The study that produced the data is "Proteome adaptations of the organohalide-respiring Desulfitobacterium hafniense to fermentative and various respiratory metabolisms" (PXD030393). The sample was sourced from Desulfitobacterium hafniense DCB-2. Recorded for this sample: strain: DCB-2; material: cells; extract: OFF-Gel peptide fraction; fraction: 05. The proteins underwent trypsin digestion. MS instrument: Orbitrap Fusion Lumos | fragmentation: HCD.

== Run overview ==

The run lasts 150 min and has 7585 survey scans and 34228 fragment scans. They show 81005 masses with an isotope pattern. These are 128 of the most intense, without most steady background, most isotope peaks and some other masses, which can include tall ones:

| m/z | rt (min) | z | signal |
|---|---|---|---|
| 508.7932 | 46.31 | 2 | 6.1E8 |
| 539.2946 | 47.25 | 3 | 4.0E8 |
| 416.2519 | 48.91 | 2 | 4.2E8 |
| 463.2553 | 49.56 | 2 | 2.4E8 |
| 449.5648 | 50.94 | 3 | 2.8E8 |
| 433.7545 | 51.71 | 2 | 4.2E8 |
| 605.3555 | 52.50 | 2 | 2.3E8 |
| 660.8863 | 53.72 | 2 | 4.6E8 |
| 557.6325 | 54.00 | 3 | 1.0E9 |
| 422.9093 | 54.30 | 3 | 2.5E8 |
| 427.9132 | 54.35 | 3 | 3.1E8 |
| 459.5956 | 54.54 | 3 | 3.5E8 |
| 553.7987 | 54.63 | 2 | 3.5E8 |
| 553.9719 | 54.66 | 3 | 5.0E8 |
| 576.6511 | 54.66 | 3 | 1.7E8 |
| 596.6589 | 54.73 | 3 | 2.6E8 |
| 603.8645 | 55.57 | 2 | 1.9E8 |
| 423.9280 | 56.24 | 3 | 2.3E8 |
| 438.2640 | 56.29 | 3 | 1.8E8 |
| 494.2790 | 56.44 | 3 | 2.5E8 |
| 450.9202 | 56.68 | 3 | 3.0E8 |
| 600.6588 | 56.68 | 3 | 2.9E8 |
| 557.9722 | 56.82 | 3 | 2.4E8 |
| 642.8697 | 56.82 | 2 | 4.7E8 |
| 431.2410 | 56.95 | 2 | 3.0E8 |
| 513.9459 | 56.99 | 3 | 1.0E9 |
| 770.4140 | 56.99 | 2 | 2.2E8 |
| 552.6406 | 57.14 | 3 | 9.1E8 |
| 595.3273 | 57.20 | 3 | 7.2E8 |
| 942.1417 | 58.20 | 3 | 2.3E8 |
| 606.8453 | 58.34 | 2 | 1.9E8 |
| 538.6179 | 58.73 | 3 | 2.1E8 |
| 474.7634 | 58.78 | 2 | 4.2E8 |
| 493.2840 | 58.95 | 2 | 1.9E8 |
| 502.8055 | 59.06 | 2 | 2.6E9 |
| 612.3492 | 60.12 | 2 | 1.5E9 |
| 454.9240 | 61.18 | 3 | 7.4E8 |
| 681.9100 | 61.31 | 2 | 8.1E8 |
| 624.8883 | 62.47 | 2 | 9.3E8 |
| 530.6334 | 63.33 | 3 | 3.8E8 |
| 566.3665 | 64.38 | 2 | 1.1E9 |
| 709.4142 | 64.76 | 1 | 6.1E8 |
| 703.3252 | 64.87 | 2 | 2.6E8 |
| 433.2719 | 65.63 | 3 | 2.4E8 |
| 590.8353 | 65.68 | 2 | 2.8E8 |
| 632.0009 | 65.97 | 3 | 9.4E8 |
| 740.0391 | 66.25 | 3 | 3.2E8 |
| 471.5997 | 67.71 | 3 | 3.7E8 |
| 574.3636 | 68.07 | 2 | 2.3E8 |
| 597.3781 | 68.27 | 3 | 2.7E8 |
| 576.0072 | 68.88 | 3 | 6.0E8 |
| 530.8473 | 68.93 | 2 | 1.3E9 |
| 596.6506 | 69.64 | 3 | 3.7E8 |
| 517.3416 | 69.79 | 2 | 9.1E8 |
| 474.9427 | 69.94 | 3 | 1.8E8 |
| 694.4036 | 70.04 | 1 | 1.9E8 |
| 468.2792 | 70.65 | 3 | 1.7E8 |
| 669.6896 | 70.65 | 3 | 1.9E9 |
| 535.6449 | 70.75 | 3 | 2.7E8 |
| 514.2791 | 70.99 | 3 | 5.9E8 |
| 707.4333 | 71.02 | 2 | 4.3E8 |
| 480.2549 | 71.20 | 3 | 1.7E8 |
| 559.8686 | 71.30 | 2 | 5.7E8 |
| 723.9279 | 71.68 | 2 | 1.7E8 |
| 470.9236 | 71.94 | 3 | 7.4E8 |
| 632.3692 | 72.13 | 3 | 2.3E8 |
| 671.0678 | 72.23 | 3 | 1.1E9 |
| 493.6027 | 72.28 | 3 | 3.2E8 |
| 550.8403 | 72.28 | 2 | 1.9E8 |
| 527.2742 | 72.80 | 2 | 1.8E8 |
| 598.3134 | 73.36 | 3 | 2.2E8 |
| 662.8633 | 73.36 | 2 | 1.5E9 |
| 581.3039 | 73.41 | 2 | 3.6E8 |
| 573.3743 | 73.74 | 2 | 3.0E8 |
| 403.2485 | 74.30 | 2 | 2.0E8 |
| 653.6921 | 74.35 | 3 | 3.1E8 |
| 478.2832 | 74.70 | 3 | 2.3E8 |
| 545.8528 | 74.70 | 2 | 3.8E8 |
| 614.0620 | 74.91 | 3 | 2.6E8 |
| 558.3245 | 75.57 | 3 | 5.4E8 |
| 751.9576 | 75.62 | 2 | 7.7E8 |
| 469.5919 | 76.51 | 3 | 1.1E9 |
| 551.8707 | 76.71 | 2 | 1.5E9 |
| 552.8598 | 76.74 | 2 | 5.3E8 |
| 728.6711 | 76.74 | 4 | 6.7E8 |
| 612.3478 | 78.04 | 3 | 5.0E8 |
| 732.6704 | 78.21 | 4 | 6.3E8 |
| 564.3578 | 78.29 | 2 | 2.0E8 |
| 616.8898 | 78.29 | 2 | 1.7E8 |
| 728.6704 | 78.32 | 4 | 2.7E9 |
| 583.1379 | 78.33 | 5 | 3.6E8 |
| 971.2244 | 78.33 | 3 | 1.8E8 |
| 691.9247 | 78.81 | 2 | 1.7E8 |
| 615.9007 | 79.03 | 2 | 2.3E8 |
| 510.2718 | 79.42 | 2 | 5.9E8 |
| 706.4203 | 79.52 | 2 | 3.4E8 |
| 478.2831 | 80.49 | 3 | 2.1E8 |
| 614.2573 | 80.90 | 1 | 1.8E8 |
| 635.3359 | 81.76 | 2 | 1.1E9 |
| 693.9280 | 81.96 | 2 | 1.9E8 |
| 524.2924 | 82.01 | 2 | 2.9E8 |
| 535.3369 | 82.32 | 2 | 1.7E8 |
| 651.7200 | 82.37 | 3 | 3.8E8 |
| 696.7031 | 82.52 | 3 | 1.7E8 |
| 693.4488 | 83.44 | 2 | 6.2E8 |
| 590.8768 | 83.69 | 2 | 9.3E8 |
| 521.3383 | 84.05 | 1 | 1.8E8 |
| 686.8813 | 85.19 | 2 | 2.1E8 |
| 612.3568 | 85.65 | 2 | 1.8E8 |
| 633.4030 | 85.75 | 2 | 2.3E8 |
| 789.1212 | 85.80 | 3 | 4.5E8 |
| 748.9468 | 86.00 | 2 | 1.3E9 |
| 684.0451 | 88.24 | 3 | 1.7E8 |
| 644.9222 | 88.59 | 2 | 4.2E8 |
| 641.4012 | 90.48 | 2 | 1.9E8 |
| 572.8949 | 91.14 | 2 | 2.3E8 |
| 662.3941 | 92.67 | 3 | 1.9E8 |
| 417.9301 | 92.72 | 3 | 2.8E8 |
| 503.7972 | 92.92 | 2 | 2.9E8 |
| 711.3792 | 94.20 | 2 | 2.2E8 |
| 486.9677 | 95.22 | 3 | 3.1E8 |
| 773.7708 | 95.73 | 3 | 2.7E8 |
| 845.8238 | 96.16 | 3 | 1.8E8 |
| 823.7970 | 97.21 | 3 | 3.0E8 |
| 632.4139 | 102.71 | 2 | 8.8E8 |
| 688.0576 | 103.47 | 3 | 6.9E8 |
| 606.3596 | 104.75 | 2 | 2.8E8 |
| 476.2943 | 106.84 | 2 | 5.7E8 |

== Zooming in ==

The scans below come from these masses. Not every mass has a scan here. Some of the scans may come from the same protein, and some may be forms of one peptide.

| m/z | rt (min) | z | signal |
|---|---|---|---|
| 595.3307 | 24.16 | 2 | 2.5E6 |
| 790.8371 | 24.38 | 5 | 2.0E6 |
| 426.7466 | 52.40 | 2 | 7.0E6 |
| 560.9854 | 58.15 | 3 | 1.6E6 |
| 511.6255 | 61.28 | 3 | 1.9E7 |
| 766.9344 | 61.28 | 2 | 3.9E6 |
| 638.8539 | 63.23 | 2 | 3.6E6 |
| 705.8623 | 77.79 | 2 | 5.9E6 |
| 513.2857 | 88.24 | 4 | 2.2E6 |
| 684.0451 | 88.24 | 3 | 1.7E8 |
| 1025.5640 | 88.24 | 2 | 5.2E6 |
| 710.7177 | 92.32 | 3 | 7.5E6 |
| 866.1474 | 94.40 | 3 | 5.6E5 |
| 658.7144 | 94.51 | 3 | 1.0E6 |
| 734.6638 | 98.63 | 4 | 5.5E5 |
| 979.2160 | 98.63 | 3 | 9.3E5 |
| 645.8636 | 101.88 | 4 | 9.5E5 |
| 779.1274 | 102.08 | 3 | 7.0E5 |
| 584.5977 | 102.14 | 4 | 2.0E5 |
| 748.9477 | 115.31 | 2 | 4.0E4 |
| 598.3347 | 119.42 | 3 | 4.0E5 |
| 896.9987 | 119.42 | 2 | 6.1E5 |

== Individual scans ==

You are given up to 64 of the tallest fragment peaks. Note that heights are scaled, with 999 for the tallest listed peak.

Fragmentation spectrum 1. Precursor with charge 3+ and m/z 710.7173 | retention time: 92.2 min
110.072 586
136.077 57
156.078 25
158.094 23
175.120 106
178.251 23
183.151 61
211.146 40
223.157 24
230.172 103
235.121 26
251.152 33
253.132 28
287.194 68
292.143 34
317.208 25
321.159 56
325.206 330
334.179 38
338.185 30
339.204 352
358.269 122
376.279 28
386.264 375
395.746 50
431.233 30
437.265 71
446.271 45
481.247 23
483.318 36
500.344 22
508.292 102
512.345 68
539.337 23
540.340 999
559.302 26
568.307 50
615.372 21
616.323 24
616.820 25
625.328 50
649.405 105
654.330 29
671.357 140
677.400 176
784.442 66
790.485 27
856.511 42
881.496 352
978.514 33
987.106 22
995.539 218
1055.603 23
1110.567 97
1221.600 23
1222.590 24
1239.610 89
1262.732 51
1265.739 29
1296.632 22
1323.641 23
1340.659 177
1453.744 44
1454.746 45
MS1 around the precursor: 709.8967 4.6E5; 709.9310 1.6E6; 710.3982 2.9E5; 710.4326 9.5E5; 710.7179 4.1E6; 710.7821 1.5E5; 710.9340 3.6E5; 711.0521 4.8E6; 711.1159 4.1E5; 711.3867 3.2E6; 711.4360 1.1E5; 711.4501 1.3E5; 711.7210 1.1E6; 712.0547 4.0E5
Assigned peaks:
ion	m/z
y1 +R	175.12
y2 +Y	338.19
y4 +GL	508.29
y5 +Y	671.36
y6 +L	784.44
y7 +P	881.50
y8 +N	995.54
y9 +D	1110.57
y10 +E	1239.61
y11 +T	1340.66
y12 +L	1453.74
b1 +[+229.1629]-G	287.19
b2 +V	386.26
b3 +P	483.32
b4 +G	540.34
b5 +H	677.40
b5²⁺	339.20
b6 +L	790.49
b6²⁺	395.75
b7²⁺ +T	446.27
b9²⁺ +ED	568.31
b10²⁺ +N	625.33
b16²⁺	978.51
y1-NH3	158.09
y2-NH3	321.16
y5-NH3	654.33
y10-H2O	1221.60
y10-NH3	1222.59
y11-NH3	1323.64
b7-H2O²⁺	437.27
b9-H2O²⁺	559.30
b10-H2O²⁺	616.32
b10-NH3²⁺	616.82
a2	358.27
a4	512.35
a5	649.41
int PL-CO	183.15
int PL	211.15
int HL-CO	223.16
int HL	251.15
int PGH	292.14
int LYG	334.18
int PLYG	431.23
int HLTE	481.25
imm H	110.07
imm Y	136.08
whole tag	230.17
y12 isotope	1454.75
First choice: [+229.1629]-GVPGHLTEDNPLYGLYR
Conf.: 0.99
Lower-ranked matches: none in contention
From: Methicillin resistance protein (Dhaf_4843, B8FZ86)

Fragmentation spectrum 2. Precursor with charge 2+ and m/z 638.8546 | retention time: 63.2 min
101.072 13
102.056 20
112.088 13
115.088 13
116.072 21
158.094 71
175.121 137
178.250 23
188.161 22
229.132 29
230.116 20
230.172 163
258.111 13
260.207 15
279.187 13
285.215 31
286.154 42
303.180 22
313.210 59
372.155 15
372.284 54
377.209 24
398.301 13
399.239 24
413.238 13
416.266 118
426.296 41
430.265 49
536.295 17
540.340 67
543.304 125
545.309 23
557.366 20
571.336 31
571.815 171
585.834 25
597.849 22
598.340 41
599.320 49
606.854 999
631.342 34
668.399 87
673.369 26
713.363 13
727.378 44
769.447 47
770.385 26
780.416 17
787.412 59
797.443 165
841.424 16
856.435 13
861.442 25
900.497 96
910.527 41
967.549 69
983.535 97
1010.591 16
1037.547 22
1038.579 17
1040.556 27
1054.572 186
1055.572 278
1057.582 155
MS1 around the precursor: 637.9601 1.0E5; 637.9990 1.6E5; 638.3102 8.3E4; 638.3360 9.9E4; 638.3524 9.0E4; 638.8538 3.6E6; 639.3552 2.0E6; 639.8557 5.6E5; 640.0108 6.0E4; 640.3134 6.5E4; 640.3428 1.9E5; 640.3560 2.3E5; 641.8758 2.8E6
Assigned peaks:
ion	m/z
y1 +R	175.12
y3 +GA	303.18
y4 +L	416.27
y5 +E	545.31
y6 +Q	673.37
y7 +N	787.41
y8 +L	900.50
b1 +[+229.1629]-M[+15.9949]	377.21
b5	861.44
y1-NH3	158.09
y2-NH3	229.13
y3-NH3	286.15
y4-NH3	399.24
y7-NH3	770.39
b2-CH4SO	426.30
b3-CH4SO	540.34
b4-CH4SO	668.40
b5-CH4SO	797.44
b6-CH4SO	910.53
b7-CH4SO	967.55
p-CH4SO²⁺	606.85
imm Q	101.07
imm E	102.06
imm R-NH3	112.09
whole tag	230.17
First choice: [+229.1629]-M[+15.9949]LNQELGAR
Conf.: 0.99
Lower-ranked matches: none in contention
From: Ferritin (Dhaf_2260, B8FST0)

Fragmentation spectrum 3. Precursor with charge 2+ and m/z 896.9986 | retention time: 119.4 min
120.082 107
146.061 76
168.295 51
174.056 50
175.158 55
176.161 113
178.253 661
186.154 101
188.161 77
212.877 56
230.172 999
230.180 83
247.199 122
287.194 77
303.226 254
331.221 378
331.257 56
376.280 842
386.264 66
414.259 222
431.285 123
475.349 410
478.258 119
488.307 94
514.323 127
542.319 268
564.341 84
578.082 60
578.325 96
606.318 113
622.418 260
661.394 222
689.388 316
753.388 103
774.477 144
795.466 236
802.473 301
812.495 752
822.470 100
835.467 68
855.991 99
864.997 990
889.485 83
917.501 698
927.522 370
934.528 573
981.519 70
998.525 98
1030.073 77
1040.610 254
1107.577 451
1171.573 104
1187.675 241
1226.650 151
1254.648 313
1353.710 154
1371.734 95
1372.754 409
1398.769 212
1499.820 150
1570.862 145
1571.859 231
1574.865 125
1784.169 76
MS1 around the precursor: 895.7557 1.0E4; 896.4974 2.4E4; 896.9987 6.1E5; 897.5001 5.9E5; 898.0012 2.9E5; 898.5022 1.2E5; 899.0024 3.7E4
Assigned peaks:
ion	m/z
y1 +K[+229.1629]	376.28
y2 +V	475.35
y3 +F	622.42
y4 +W[+3.9949]	812.50
y5 +D	927.52
y6 +L	1040.61
y7 +F	1187.68
b1 +[+229.1629]-T	331.22
b2 +M[+15.9949]	478.26
b3 +Q	606.32
b4 +F	753.39
b7 +LDW[+3.9949]	1171.57
y4-NH3	795.47
y9-CH4SO	1398.77
b2-CH4SO	414.26
b3-CH4SO	542.32
b4-CH4SO	689.39
b5-CH4SO	802.47
b6-CH4SO	917.50
b7-CH4SO	1107.58
b8-CH4SO	1254.65
b9-CH4SO	1353.71
a1	303.23
a3	578.33
p-CH4SO²⁺	865.00
imm F	120.08
whole tag	230.17
First choice: [+229.1629]-TM[+15.9949]QFLDW[+3.9949]FVK[+229.1629]
Conf.: 0.90
Lower-ranked matches: none in contention
From: Ferritin (Dhaf_2260, B8FST0)

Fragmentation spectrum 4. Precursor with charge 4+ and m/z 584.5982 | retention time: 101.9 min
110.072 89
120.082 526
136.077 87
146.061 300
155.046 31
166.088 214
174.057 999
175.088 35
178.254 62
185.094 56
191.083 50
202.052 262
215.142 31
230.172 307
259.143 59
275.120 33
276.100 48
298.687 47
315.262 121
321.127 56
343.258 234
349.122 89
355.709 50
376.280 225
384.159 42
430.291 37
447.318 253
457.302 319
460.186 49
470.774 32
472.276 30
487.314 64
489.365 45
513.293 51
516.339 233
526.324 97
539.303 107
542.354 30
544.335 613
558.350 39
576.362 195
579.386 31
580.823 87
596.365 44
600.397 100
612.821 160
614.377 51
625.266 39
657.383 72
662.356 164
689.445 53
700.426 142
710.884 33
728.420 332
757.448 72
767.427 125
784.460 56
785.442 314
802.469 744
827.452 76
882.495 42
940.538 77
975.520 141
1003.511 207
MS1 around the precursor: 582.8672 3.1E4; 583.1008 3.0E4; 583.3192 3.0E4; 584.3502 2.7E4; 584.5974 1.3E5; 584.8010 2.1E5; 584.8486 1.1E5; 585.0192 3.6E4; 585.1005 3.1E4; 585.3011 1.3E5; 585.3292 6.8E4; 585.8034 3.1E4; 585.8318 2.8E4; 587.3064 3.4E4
Assigned peaks:
ion	m/z
y1 +K[+229.1629]	376.28
y2 +A	447.32
y3 +E	576.36
y4 +L	689.45
b3 +[+229.1629]-DPA	513.29
b6 +VTN	827.45
b7 +L	940.54
b8²⁺ +H	539.30
b9²⁺ +M[+15.9949]	612.82
b10²⁺ +V	662.36
b11²⁺ +P	710.88
b12²⁺ +L	767.43
y2-NH3	430.29
y3-H2O	558.35
imm H	110.07
whole tag	230.17
First choice: [+229.1629]-DPAVTNLHM[+15.9949]VPLLLEAK[+229.1629]
Conf.: 0.99
Lower-ranked matches: none in contention
From: Trimethylamine-N-oxide reductase (Cytochrome c) (Dhaf_4918, B8G0H6)

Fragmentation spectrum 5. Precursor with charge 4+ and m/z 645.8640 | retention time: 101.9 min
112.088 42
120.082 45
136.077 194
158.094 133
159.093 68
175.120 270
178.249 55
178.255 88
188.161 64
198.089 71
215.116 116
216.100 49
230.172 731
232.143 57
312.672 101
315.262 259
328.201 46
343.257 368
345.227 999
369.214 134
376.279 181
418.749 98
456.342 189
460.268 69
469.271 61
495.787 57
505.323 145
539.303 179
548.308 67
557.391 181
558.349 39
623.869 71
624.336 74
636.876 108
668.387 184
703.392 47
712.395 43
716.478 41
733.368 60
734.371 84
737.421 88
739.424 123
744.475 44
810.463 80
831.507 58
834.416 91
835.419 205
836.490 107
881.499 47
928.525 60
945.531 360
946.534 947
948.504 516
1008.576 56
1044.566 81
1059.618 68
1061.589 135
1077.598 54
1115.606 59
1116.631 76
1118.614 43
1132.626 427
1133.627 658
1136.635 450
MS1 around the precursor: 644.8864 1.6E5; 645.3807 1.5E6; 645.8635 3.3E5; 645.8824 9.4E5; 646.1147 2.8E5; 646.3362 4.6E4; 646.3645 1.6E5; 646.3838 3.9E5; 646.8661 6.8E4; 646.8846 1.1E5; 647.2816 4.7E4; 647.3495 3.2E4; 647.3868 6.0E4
Assigned peaks:
ion	m/z
y1 +K[+229.1629]	376.28
y2 +E	505.32
y3 +Y	668.39
y4 +A	739.42
y5 +A	810.46
y6 +A	881.50
y7 +Y	1044.57
b3 +[+229.1629]-HEQ	624.34
b3²⁺	312.67
b4 +L	737.42
b4²⁺	369.21
b5 +V	836.49
b5²⁺	418.75
b6²⁺ +T	469.27
b7 +A	1008.58
b8²⁺ +S	548.31
b11²⁺ +INT	712.40
b6-H2O²⁺	460.27
b7-H2O²⁺	495.79
b8-H2O	1077.60
b8-H2O²⁺	539.30
b11-H2O²⁺	703.39
imm Y	136.08
whole tag	230.17
First choice: [+229.1629]-HEQLVTASINTIYAAAYEK[+229.1629]
Conf.: 0.99
Lower-ranked matches: none in contention
From: Ferritin (Dhaf_2260, B8FST0)
Probable second peptide in the scan: [+229.1629]-ILTWSDLGR (2+, m/z 645.38): y1 175.12, y2 232.14, y3 345.23, b2 456.34, b3 557.39, y6 733.37, y7 834.42, b6 945.53

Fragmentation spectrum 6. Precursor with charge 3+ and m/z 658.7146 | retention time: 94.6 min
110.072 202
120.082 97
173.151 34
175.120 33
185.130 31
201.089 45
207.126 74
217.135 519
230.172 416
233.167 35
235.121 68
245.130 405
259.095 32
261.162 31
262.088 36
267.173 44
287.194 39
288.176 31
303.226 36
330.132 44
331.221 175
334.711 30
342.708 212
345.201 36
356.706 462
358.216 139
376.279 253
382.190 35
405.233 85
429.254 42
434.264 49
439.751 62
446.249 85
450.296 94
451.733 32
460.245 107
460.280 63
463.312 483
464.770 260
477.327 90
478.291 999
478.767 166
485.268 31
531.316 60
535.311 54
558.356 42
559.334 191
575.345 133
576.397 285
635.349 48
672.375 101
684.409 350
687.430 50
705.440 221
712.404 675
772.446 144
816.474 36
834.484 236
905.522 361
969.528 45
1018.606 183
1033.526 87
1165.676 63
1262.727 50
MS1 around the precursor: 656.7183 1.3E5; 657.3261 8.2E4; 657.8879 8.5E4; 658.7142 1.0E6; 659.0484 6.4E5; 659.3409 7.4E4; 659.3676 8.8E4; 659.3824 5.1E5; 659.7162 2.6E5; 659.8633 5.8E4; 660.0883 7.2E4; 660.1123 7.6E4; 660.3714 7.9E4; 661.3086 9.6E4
Assigned peaks:
ion	m/z
y1 +K[+229.1629]	376.28
y2 +S	463.31
y3 +I	576.40
y4 +E	705.44
y5 +E	834.48
y6 +A	905.52
y7 +L	1018.61
y8 +F	1165.68
y9 +P	1262.73
b1 +[+229.1629]-T	331.22
b2 +F	478.29
b3 +P	575.35
b4 +H	712.40
b4²⁺	356.71
b5²⁺ +P	405.23
b6²⁺ +F	478.77
b7²⁺ +L	535.31
b9²⁺ +AE	635.35
y4-H2O	687.43
y5-H2O	816.47
b2-H2O	460.28
a1	303.23
a2	450.30
a4	684.41
int LA	185.13
int AE	201.09
int PH-CO	207.13
int FP-CO	217.14
int FL-CO	233.17
int PH	235.12
int FP	245.13
int EE	259.10
int FL	261.16
int AEE	330.13
int PFL	358.22
int FPH	382.19
int PFLA	429.25
imm H	110.07
imm F	120.08
whole tag	230.17
First choice: [+229.1629]-TFPHPFLAEEISK[+229.1629]
Conf.: 0.99
Lower-ranked matches: none in contention
From: Trimethylamine-N-oxide reductase (Cytochrome c) (Dhaf_4918, B8G0H6)

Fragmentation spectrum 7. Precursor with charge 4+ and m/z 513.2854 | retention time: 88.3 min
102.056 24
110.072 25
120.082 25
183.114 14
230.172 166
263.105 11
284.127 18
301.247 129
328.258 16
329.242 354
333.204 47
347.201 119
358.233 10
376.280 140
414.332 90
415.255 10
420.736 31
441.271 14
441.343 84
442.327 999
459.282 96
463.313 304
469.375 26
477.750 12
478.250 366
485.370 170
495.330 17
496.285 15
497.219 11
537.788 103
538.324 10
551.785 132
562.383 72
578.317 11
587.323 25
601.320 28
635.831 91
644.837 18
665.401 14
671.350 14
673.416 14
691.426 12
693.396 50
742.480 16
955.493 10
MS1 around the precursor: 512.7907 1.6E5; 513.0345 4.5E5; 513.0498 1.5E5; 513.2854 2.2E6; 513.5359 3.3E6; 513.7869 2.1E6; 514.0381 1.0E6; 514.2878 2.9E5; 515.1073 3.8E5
Assigned peaks:
ion	m/z
y1 +K[+229.1629]	376.28
y2 +S	463.31
y3 +V	562.38
y4 +E	691.43
b2 +[+229.1629]-GA	358.23
b3 +T	459.28
b5 +PH	693.40
b5²⁺	347.20
b6²⁺ +F	420.74
b7 +D	955.49
b7²⁺	478.25
b8²⁺ +F	551.79
b9²⁺ +V	601.32
b10²⁺ +S	644.84
y4-H2O	673.42
b3-H2O	441.27
b4-H2O	538.32
b10-H2O²⁺	635.83
b11-H2O²⁺	671.35
a5	665.40
int PHFD	497.22
imm E	102.06
imm H	110.07
imm F	120.08
whole tag	230.17
First choice: [+229.1629]-GATPHFDFVSAEVSK[+229.1629]
Conf.: 0.99
Lower-ranked matches: none in contention
From: 6,7-dimethyl-8-ribityllumazine synthase (ribH, B8FXB6)

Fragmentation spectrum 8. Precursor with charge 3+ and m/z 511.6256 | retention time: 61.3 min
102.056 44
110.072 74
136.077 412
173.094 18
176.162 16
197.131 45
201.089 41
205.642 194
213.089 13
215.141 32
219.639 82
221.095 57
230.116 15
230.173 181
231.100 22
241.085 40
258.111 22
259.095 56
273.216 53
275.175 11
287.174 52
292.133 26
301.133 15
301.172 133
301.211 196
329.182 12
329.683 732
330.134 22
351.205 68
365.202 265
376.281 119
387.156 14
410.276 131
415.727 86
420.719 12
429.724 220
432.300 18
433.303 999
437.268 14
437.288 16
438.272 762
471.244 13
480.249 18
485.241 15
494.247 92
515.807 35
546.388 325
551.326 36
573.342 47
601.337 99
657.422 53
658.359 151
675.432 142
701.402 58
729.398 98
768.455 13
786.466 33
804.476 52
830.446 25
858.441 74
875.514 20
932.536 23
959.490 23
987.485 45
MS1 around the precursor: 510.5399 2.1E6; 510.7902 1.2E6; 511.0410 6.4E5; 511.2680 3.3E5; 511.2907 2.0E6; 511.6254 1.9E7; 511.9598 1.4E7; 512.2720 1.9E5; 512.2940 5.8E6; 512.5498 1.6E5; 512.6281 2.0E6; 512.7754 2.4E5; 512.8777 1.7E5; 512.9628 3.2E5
Assigned peaks:
ion	m/z
y1 +K[+229.1629]	376.28
y2 +G	433.30
y3 +I	546.39
y4 +E	675.43
y5 +E	804.48
y6 +A	875.51
y7 +G	932.54
b1 +[+229.1629]-A	301.21
b2 +H	438.27
b2²⁺	219.64
b3 +Y	601.34
b3²⁺	301.17
b4 +G	658.36
b4²⁺	329.68
b5 +A	729.40
b5²⁺	365.20
b6 +E	858.44
b6²⁺	429.72
b7 +E	987.49
b7²⁺	494.25
y4-H2O	657.42
y5-H2O	786.47
b6-H2O²⁺	420.72
b7-H2O²⁺	485.24
a1	273.22
a2	410.28
a3	573.34
a5	701.40
a6	830.45
a7	959.49
int AE-CO	173.09
int AE	201.09
int YG	221.10
int EE-CO	231.10
int EE-H2O	241.09
int GAE	258.11
int EE	259.10
int YGA	292.13
int HY	301.13
int AEE	330.13
int GAEE	387.16
imm E	102.06
imm H	110.07
imm Y	136.08
whole tag	230.17
First choice: [+229.1629]-AHYGAEEIGK[+229.1629]
Conf.: 0.99
Lower-ranked matches: none in contention
From: Probable glycine dehydrogenase (decarboxylating) subunit 1 (gcvPA, B8FT31)

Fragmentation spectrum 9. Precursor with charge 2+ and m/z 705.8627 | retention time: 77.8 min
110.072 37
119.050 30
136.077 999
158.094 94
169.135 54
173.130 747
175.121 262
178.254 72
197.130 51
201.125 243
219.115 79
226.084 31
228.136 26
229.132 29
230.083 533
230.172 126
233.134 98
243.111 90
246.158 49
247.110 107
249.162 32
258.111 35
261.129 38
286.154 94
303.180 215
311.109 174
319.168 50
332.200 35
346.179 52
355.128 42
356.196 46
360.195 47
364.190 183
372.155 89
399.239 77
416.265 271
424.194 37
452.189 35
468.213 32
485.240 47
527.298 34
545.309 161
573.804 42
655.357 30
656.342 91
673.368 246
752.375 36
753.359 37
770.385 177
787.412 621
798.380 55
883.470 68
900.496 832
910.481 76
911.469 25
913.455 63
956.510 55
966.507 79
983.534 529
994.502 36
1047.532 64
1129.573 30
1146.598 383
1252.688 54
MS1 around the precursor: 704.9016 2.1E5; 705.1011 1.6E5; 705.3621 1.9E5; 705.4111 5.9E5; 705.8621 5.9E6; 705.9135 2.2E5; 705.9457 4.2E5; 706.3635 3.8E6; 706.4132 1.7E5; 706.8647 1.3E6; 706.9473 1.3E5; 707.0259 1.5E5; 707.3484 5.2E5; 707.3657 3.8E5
Against scan 2, the neutral mass is about 134.02 Da heavier. Shared peaks include scan 2's y1, y3, y4, y5, y6, y7 and y8.
Assigned peaks:
ion	m/z
y1 +R	175.12
y2 +A	246.16
y3 +G	303.18
y4 +L	416.27
y5 +E	545.31
y6 +Q	673.37
y7 +N	787.41
y8 +L	900.50
y9 +M[+15.9949]	1047.53
b2 +SL	201.13
b3 +Y	364.19
y1-NH3	158.09
y2-NH3	229.13
y3-NH3	286.15
y4-NH3	399.24
y5-H2O	527.30
y6-H2O	655.36
y6-NH3	656.34
y7-NH3	770.39
y8-NH3	883.47
y9-CH4SO	983.53
y10-CH4SO	1146.60
b3-H2O	346.18
a2	173.13
int LN	228.14
int M[+15.9949]L-CO	233.13
int NQ	243.11
int QE	258.11
int M[+15.9949]L	261.13
int YM[+15.9949]	311.11
int LNQ	356.20
int NQE	372.16
int LYM[+15.9949]	424.19
int LNQE	485.24
imm Y	136.08
First choice: SLYM[+15.9949]LNQELGAR
Conf.: 0.99
Lower-ranked matches: none in contention
From: Ferritin (Dhaf_2260, B8FST0)

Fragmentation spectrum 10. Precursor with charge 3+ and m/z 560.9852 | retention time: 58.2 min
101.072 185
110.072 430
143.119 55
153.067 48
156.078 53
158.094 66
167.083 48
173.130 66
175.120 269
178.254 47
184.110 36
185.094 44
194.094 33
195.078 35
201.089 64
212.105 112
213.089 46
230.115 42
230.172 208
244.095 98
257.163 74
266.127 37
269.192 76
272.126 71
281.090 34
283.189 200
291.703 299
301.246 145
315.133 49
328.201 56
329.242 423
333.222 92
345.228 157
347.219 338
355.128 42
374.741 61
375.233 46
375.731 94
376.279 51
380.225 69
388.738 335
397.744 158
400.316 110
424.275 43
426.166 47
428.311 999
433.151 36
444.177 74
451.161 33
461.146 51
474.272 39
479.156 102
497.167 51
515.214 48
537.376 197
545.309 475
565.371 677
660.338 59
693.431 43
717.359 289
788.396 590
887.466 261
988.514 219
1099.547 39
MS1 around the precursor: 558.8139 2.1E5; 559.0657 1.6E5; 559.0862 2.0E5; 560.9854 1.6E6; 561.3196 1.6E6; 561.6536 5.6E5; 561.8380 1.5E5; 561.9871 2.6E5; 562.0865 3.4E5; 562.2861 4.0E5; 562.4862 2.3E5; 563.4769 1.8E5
Assigned peaks:
ion	m/z
y1 +R	175.12
y3 +AV	345.23
y4 +E	474.27
y5 +A	545.31
y6 +D	660.34
y7 +G	717.36
y8 +A	788.40
y9 +V	887.47
y10 +T	988.51
b1 +[+229.1629]-V	329.24
b2 +V	428.31
b3 +H	565.37
b3²⁺	283.19
b4 +Q	693.43
b4²⁺	347.22
b5²⁺ +T	397.74
y1-NH3	158.09
y2-NH3	257.16
y3-NH3	328.20
y11-NH3	1099.55
b5-H2O²⁺	388.74
a1	301.25
a2	400.32
a3	537.38
int AE	201.09
int QT-H2O	212.11
int QT	230.12
int AGD	244.10
int HQ	266.13
int AEA	272.13
int AGDA	315.13
imm Q	101.07
imm H	110.07
whole tag	230.17
First choice: [+229.1629]-VVHQTVAGDAEAVR
Conf.: 0.99
Lower-ranked matches: none in contention
From: TRAP transporter solute receptor, TAXI family (Dhaf_0619, B8FV39)

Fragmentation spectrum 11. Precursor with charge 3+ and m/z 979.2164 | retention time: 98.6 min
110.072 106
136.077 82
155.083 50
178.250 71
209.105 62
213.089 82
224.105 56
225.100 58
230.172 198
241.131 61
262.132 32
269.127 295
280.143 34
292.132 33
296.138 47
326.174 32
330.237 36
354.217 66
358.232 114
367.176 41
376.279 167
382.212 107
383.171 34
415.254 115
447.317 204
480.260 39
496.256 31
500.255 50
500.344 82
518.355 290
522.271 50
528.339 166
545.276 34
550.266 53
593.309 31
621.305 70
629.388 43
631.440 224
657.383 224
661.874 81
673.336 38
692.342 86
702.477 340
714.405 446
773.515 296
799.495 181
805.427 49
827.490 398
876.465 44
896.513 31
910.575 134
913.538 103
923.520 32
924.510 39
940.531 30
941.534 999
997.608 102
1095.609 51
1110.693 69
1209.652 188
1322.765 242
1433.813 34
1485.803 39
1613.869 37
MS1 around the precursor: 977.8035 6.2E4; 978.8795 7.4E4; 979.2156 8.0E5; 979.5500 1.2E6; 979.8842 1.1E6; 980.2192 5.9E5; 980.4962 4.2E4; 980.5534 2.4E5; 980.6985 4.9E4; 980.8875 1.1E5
Assigned peaks:
ion	m/z
y1 +K[+229.1629]	376.28
y2 +A	447.32
y3 +A	518.36
y4 +L	631.44
y5 +A	702.48
y6 +A	773.52
y7 +H	910.58
y8 +S	997.61
y9 +L	1110.69
y11 +PD	1322.77
b1 +[+229.1629]-Q	358.23
b2 +G	415.25
b3 +I	528.34
b4 +E	657.38
b5 +G	714.41
b6 +I	827.49
b7 +N	941.53
b9 +PG	1095.61
b10 +N	1209.65
b12 +LY	1485.80
b13 +Q	1613.87
y12-NH3	1433.81
y16-H2O²⁺	940.53
b7-H2O	923.52
b7-NH3	924.51
a1	330.24
a3	500.34
a4	629.39
a6	799.50
a7	913.54
int PG	155.08
int HA	209.11
int PD	213.09
int SH	225.10
int NPG	269.13
int HAA	280.14
int YQ	292.13
int SHA	296.14
int PDL	326.17
int SHAA	367.18
int GINP	382.21
int NPGN	383.17
int PGNLY	545.28
int PDLSH	550.27
int PDLSHA	621.31
int PGNLYQ	673.34
imm H	110.07
imm Y	136.08
whole tag	230.17
First choice: [+229.1629]-QGIEGINPGNLYQPDLSHAALAAK[+229.1629]
Conf.: 0.99
Lower-ranked matches: none in contention
From: Major facilitator superfamily MFS_1 (Dhaf_0528, B8FUU9)

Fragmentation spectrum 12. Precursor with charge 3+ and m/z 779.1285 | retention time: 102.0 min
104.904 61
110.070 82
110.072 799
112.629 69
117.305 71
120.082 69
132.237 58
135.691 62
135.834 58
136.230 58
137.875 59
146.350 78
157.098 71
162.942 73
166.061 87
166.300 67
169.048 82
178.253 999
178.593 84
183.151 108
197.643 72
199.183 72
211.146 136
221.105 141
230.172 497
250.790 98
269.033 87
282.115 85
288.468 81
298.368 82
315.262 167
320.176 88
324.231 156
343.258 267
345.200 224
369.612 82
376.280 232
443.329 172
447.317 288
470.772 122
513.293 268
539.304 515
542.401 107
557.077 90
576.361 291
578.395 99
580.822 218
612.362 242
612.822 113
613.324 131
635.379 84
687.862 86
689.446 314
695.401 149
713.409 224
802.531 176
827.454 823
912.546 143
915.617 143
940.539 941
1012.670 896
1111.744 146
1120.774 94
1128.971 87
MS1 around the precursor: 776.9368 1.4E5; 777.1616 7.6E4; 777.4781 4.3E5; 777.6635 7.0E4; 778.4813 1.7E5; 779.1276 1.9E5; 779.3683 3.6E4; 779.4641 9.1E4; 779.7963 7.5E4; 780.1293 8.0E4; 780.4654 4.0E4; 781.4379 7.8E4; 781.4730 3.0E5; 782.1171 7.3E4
The same neutral mass as scan 4, at another charge and at about the same time. Recurring here: that scan's b6, b7, b8²⁺, b9²⁺, y1, y2, y3 and y4.
Assigned peaks:
ion	m/z
y1 +K[+229.1629]	376.28
y2 +A	447.32
y3 +E	576.36
y4 +L	689.45
y5 +L	802.53
y6 +L	915.62
y7 +P	1012.67
y8 +V	1111.74
b1 +[+229.1629]-D	345.20
b3 +PA	513.29
b4 +V	612.36
b5 +T	713.41
b6 +N	827.45
b7 +L	940.54
b8²⁺ +H	539.30
b9²⁺ +M[+15.9949]	612.82
b5-H2O	695.40
a7	912.55
int PL-CO	183.15
int PL	211.15
int PLL	324.23
imm H	110.07
whole tag	230.17
b9²⁺ isotope	613.32
First choice: [+229.1629]-DPAVTNLHM[+15.9949]VPLLLEAK[+229.1629]
Conf.: 0.99
Lower-ranked matches: none in contention
From: Trimethylamine-N-oxide reductase (Cytochrome c) (Dhaf_4918, B8G0H6)

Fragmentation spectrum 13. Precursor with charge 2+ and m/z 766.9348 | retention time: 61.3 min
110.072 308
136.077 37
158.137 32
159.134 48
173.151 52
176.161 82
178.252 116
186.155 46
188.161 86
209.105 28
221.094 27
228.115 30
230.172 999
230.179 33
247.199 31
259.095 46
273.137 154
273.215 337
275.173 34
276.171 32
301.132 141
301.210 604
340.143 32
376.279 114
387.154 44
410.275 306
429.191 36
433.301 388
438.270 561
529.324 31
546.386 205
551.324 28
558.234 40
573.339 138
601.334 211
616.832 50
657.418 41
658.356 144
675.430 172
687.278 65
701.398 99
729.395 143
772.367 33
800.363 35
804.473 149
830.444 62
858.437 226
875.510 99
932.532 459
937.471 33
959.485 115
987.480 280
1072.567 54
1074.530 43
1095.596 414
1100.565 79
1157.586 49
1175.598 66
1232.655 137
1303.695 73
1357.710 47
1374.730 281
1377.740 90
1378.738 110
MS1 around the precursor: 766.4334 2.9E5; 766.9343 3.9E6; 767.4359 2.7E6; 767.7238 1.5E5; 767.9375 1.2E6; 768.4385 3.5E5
Same neutral mass as scan 8, at another charge and at about the same time. Recurring here: that scan's b7, y1, y2, y3, y4, y5, y6 and y7.
Assigned peaks:
ion	m/z
y1 +K[+229.1629]	376.28
y2 +G	433.30
y3 +I	546.39
y4 +E	675.43
y5 +E	804.47
y6 +A	875.51
y7 +G	932.53
y8 +Y	1095.60
y9 +H	1232.66
y9²⁺	616.83
b1 +[+229.1629]-A	301.21
b2 +H	438.27
b3 +Y	601.33
b4 +G	658.36
b5 +A	729.40
b6 +E	858.44
b7 +E	987.48
b8 +I	1100.57
b9 +G	1157.59
y4-H2O	657.42
a1	273.22
a2	410.28
a3	573.34
a5	701.40
a6	830.44
a7	959.49
a8	1072.57
int YG	221.09
int EE	259.10
int HY-CO	273.14
int HY	301.13
int GAEE	387.15
int HYGA	429.19
imm H	110.07
imm Y	136.08
whole tag	230.17
First choice: [+229.1629]-AHYGAEEIGK[+229.1629]
Conf.: 0.99
Lower-ranked matches: none in contention
From: Probable glycine dehydrogenase (decarboxylating) subunit 1 (gcvPA, B8FT31)

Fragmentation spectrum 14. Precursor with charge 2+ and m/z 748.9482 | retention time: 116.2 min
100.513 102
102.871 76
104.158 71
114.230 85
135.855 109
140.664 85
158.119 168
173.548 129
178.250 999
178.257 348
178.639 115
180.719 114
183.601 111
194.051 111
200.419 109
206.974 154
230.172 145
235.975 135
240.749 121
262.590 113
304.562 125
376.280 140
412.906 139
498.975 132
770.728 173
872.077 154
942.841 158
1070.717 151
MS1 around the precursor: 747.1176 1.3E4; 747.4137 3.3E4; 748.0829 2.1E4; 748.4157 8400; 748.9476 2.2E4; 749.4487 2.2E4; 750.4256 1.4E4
Assigned peaks: no assignments
First choice: no confident match

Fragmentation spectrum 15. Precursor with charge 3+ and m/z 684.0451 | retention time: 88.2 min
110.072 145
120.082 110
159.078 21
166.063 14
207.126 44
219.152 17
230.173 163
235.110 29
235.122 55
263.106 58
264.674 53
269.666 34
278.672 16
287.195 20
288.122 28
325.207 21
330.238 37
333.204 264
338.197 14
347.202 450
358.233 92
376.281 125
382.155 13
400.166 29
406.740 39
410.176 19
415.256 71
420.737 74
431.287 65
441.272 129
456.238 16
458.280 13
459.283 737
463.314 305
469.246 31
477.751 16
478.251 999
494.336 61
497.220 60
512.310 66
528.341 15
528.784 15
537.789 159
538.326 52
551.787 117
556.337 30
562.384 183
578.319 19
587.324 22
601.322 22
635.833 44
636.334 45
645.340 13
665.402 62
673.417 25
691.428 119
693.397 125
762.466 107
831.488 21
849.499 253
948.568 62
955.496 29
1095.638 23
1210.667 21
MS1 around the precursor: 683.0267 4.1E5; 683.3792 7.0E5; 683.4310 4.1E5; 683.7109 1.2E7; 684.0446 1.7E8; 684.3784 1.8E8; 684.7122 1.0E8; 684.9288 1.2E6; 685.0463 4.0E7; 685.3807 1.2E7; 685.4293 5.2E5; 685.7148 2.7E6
Same neutral mass as scan 7, in a different charge state and at about the same time. Shared peaks include scan 7's b7, b7²⁺, b8²⁺, b9²⁺, y1, y2, y3 and y4.
Assigned peaks:
ion	m/z
y1 +K[+229.1629]	376.28
y2 +S	463.31
y3 +V	562.38
y4 +E	691.43
y5 +A	762.47
y6 +S	849.50
y7 +V	948.57
y8 +F	1095.64
y9 +D	1210.67
b1 +[+229.1629]-G	287.20
b2 +A	358.23
b3 +T	459.28
b4 +P	556.34
b5 +H	693.40
b5²⁺	347.20
b6²⁺ +F	420.74
b7 +D	955.50
b7²⁺	478.25
b8²⁺ +F	551.79
b9²⁺ +V	601.32
y4-H2O	673.42
y6-H2O	831.49
b3-H2O	441.27
b4-H2O	538.33
b5-H2O²⁺	338.20
b7-H2O²⁺	469.25
b10-H2O²⁺	635.83
a2	330.24
a3	431.29
a4	528.34
a5	665.40
int SA	159.08
int PH-CO	207.13
int FD-CO	235.11
int PH	235.12
int FD	263.11
int SAE	288.12
int HFD	400.17
int FDF	410.18
int PHFD	497.22
imm H	110.07
imm F	120.08
whole tag	230.17
b10-H2O²⁺ isotope	636.33
First choice: [+229.1629]-GATPHFDFVSAEVSK[+229.1629]
Conf.: 0.99
Lower-ranked matches: none in contention
From: 6,7-dimethyl-8-ribityllumazine synthase (ribH, B8FXB6)

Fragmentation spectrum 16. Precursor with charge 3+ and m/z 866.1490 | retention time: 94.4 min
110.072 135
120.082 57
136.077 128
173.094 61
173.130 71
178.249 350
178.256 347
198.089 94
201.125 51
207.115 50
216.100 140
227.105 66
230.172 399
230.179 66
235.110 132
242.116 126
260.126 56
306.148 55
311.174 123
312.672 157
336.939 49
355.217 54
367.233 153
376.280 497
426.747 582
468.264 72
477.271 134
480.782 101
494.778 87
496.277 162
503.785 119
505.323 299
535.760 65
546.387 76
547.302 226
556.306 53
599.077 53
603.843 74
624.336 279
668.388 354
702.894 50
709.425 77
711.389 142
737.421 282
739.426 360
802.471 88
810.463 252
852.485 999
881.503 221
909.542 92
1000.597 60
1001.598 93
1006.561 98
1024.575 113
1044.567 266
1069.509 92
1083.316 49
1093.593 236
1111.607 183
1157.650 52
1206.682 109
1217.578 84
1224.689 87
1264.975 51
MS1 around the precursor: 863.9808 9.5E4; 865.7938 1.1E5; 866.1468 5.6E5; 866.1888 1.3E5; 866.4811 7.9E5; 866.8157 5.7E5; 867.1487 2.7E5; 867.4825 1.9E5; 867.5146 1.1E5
Assigned peaks: no assignments
First choice: not identified

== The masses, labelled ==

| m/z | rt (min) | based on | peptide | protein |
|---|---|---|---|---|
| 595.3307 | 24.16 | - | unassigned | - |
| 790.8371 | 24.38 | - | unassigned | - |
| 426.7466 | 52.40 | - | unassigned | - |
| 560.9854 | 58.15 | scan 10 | [+229.1629]-VVHQTVAGDAEAVR | TRAP transporter solute receptor, TAXI family (B8FV39) |
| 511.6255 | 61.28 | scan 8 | [+229.1629]-AHYGAEEIGK[+229.1629] | gcvPA |
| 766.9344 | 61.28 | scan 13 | [+229.1629]-AHYGAEEIGK[+229.1629] | gcvPA |
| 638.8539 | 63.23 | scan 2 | [+229.1629]-M[+15.9949]LNQELGAR | Ferritin (B8FST0) |
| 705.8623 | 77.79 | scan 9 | SLYM[+15.9949]LNQELGAR | Ferritin (B8FST0) |
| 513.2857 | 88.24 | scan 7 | [+229.1629]-GATPHFDFVSAEVSK[+229.1629] | ribH |
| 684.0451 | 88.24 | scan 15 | [+229.1629]-GATPHFDFVSAEVSK[+229.1629] | ribH |
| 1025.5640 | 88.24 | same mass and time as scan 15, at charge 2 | [+229.1629]-GATPHFDFVSAEVSK[+229.1629] | ribH |
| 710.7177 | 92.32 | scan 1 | [+229.1629]-GVPGHLTEDNPLYGLYR | Methicillin resistance protein (B8FZ86) |
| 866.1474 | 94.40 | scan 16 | unassigned | - |
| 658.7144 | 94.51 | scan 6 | [+229.1629]-TFPHPFLAEEISK[+229.1629] | Trimethylamine-N-oxide reductase (Cytochrome c) (B8G0H6) |
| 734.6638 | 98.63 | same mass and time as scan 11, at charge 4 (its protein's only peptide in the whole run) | [+229.1629]-QGIEGINPGNLYQPDLSHAALAAK[+229.1629] | Major facilitator superfamily MFS_1 (B8FUU9) (rests on one peptide) |
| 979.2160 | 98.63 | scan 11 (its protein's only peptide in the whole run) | [+229.1629]-QGIEGINPGNLYQPDLSHAALAAK[+229.1629] | Major facilitator superfamily MFS_1 (B8FUU9) (rests on one peptide) |
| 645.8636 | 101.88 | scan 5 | [+229.1629]-HEQLVTASINTIYAAAYEK[+229.1629] | Ferritin (B8FST0) |
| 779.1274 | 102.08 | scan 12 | [+229.1629]-DPAVTNLHM[+15.9949]VPLLLEAK[+229.1629] | Trimethylamine-N-oxide reductase (Cytochrome c) (B8G0H6) |
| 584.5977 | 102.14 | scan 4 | [+229.1629]-DPAVTNLHM[+15.9949]VPLLLEAK[+229.1629] | Trimethylamine-N-oxide reductase (Cytochrome c) (B8G0H6) |
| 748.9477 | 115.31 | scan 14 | unassigned | - |
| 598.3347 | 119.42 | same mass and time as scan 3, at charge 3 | [+229.1629]-TM[+15.9949]QFLDW[+3.9949]FVK[+229.1629] | Ferritin (B8FST0) |
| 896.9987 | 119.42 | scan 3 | [+229.1629]-TM[+15.9949]QFLDW[+3.9949]FVK[+229.1629] | Ferritin (B8FST0) |

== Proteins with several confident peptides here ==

- Scans 2, 3, 5 and 9: 4 peptides of Ferritin (Dhaf_2260, B8FST0). These scans cover residues 93-111, 116-125 and 150-161 of its 170 residues.
- Scans 4, 6 and 12: 2 peptides of Trimethylamine-N-oxide reductase (Cytochrome c) (Dhaf_4918, B8G0H6). These scans cover residues 168-184 and 346-358 of its 668 residues.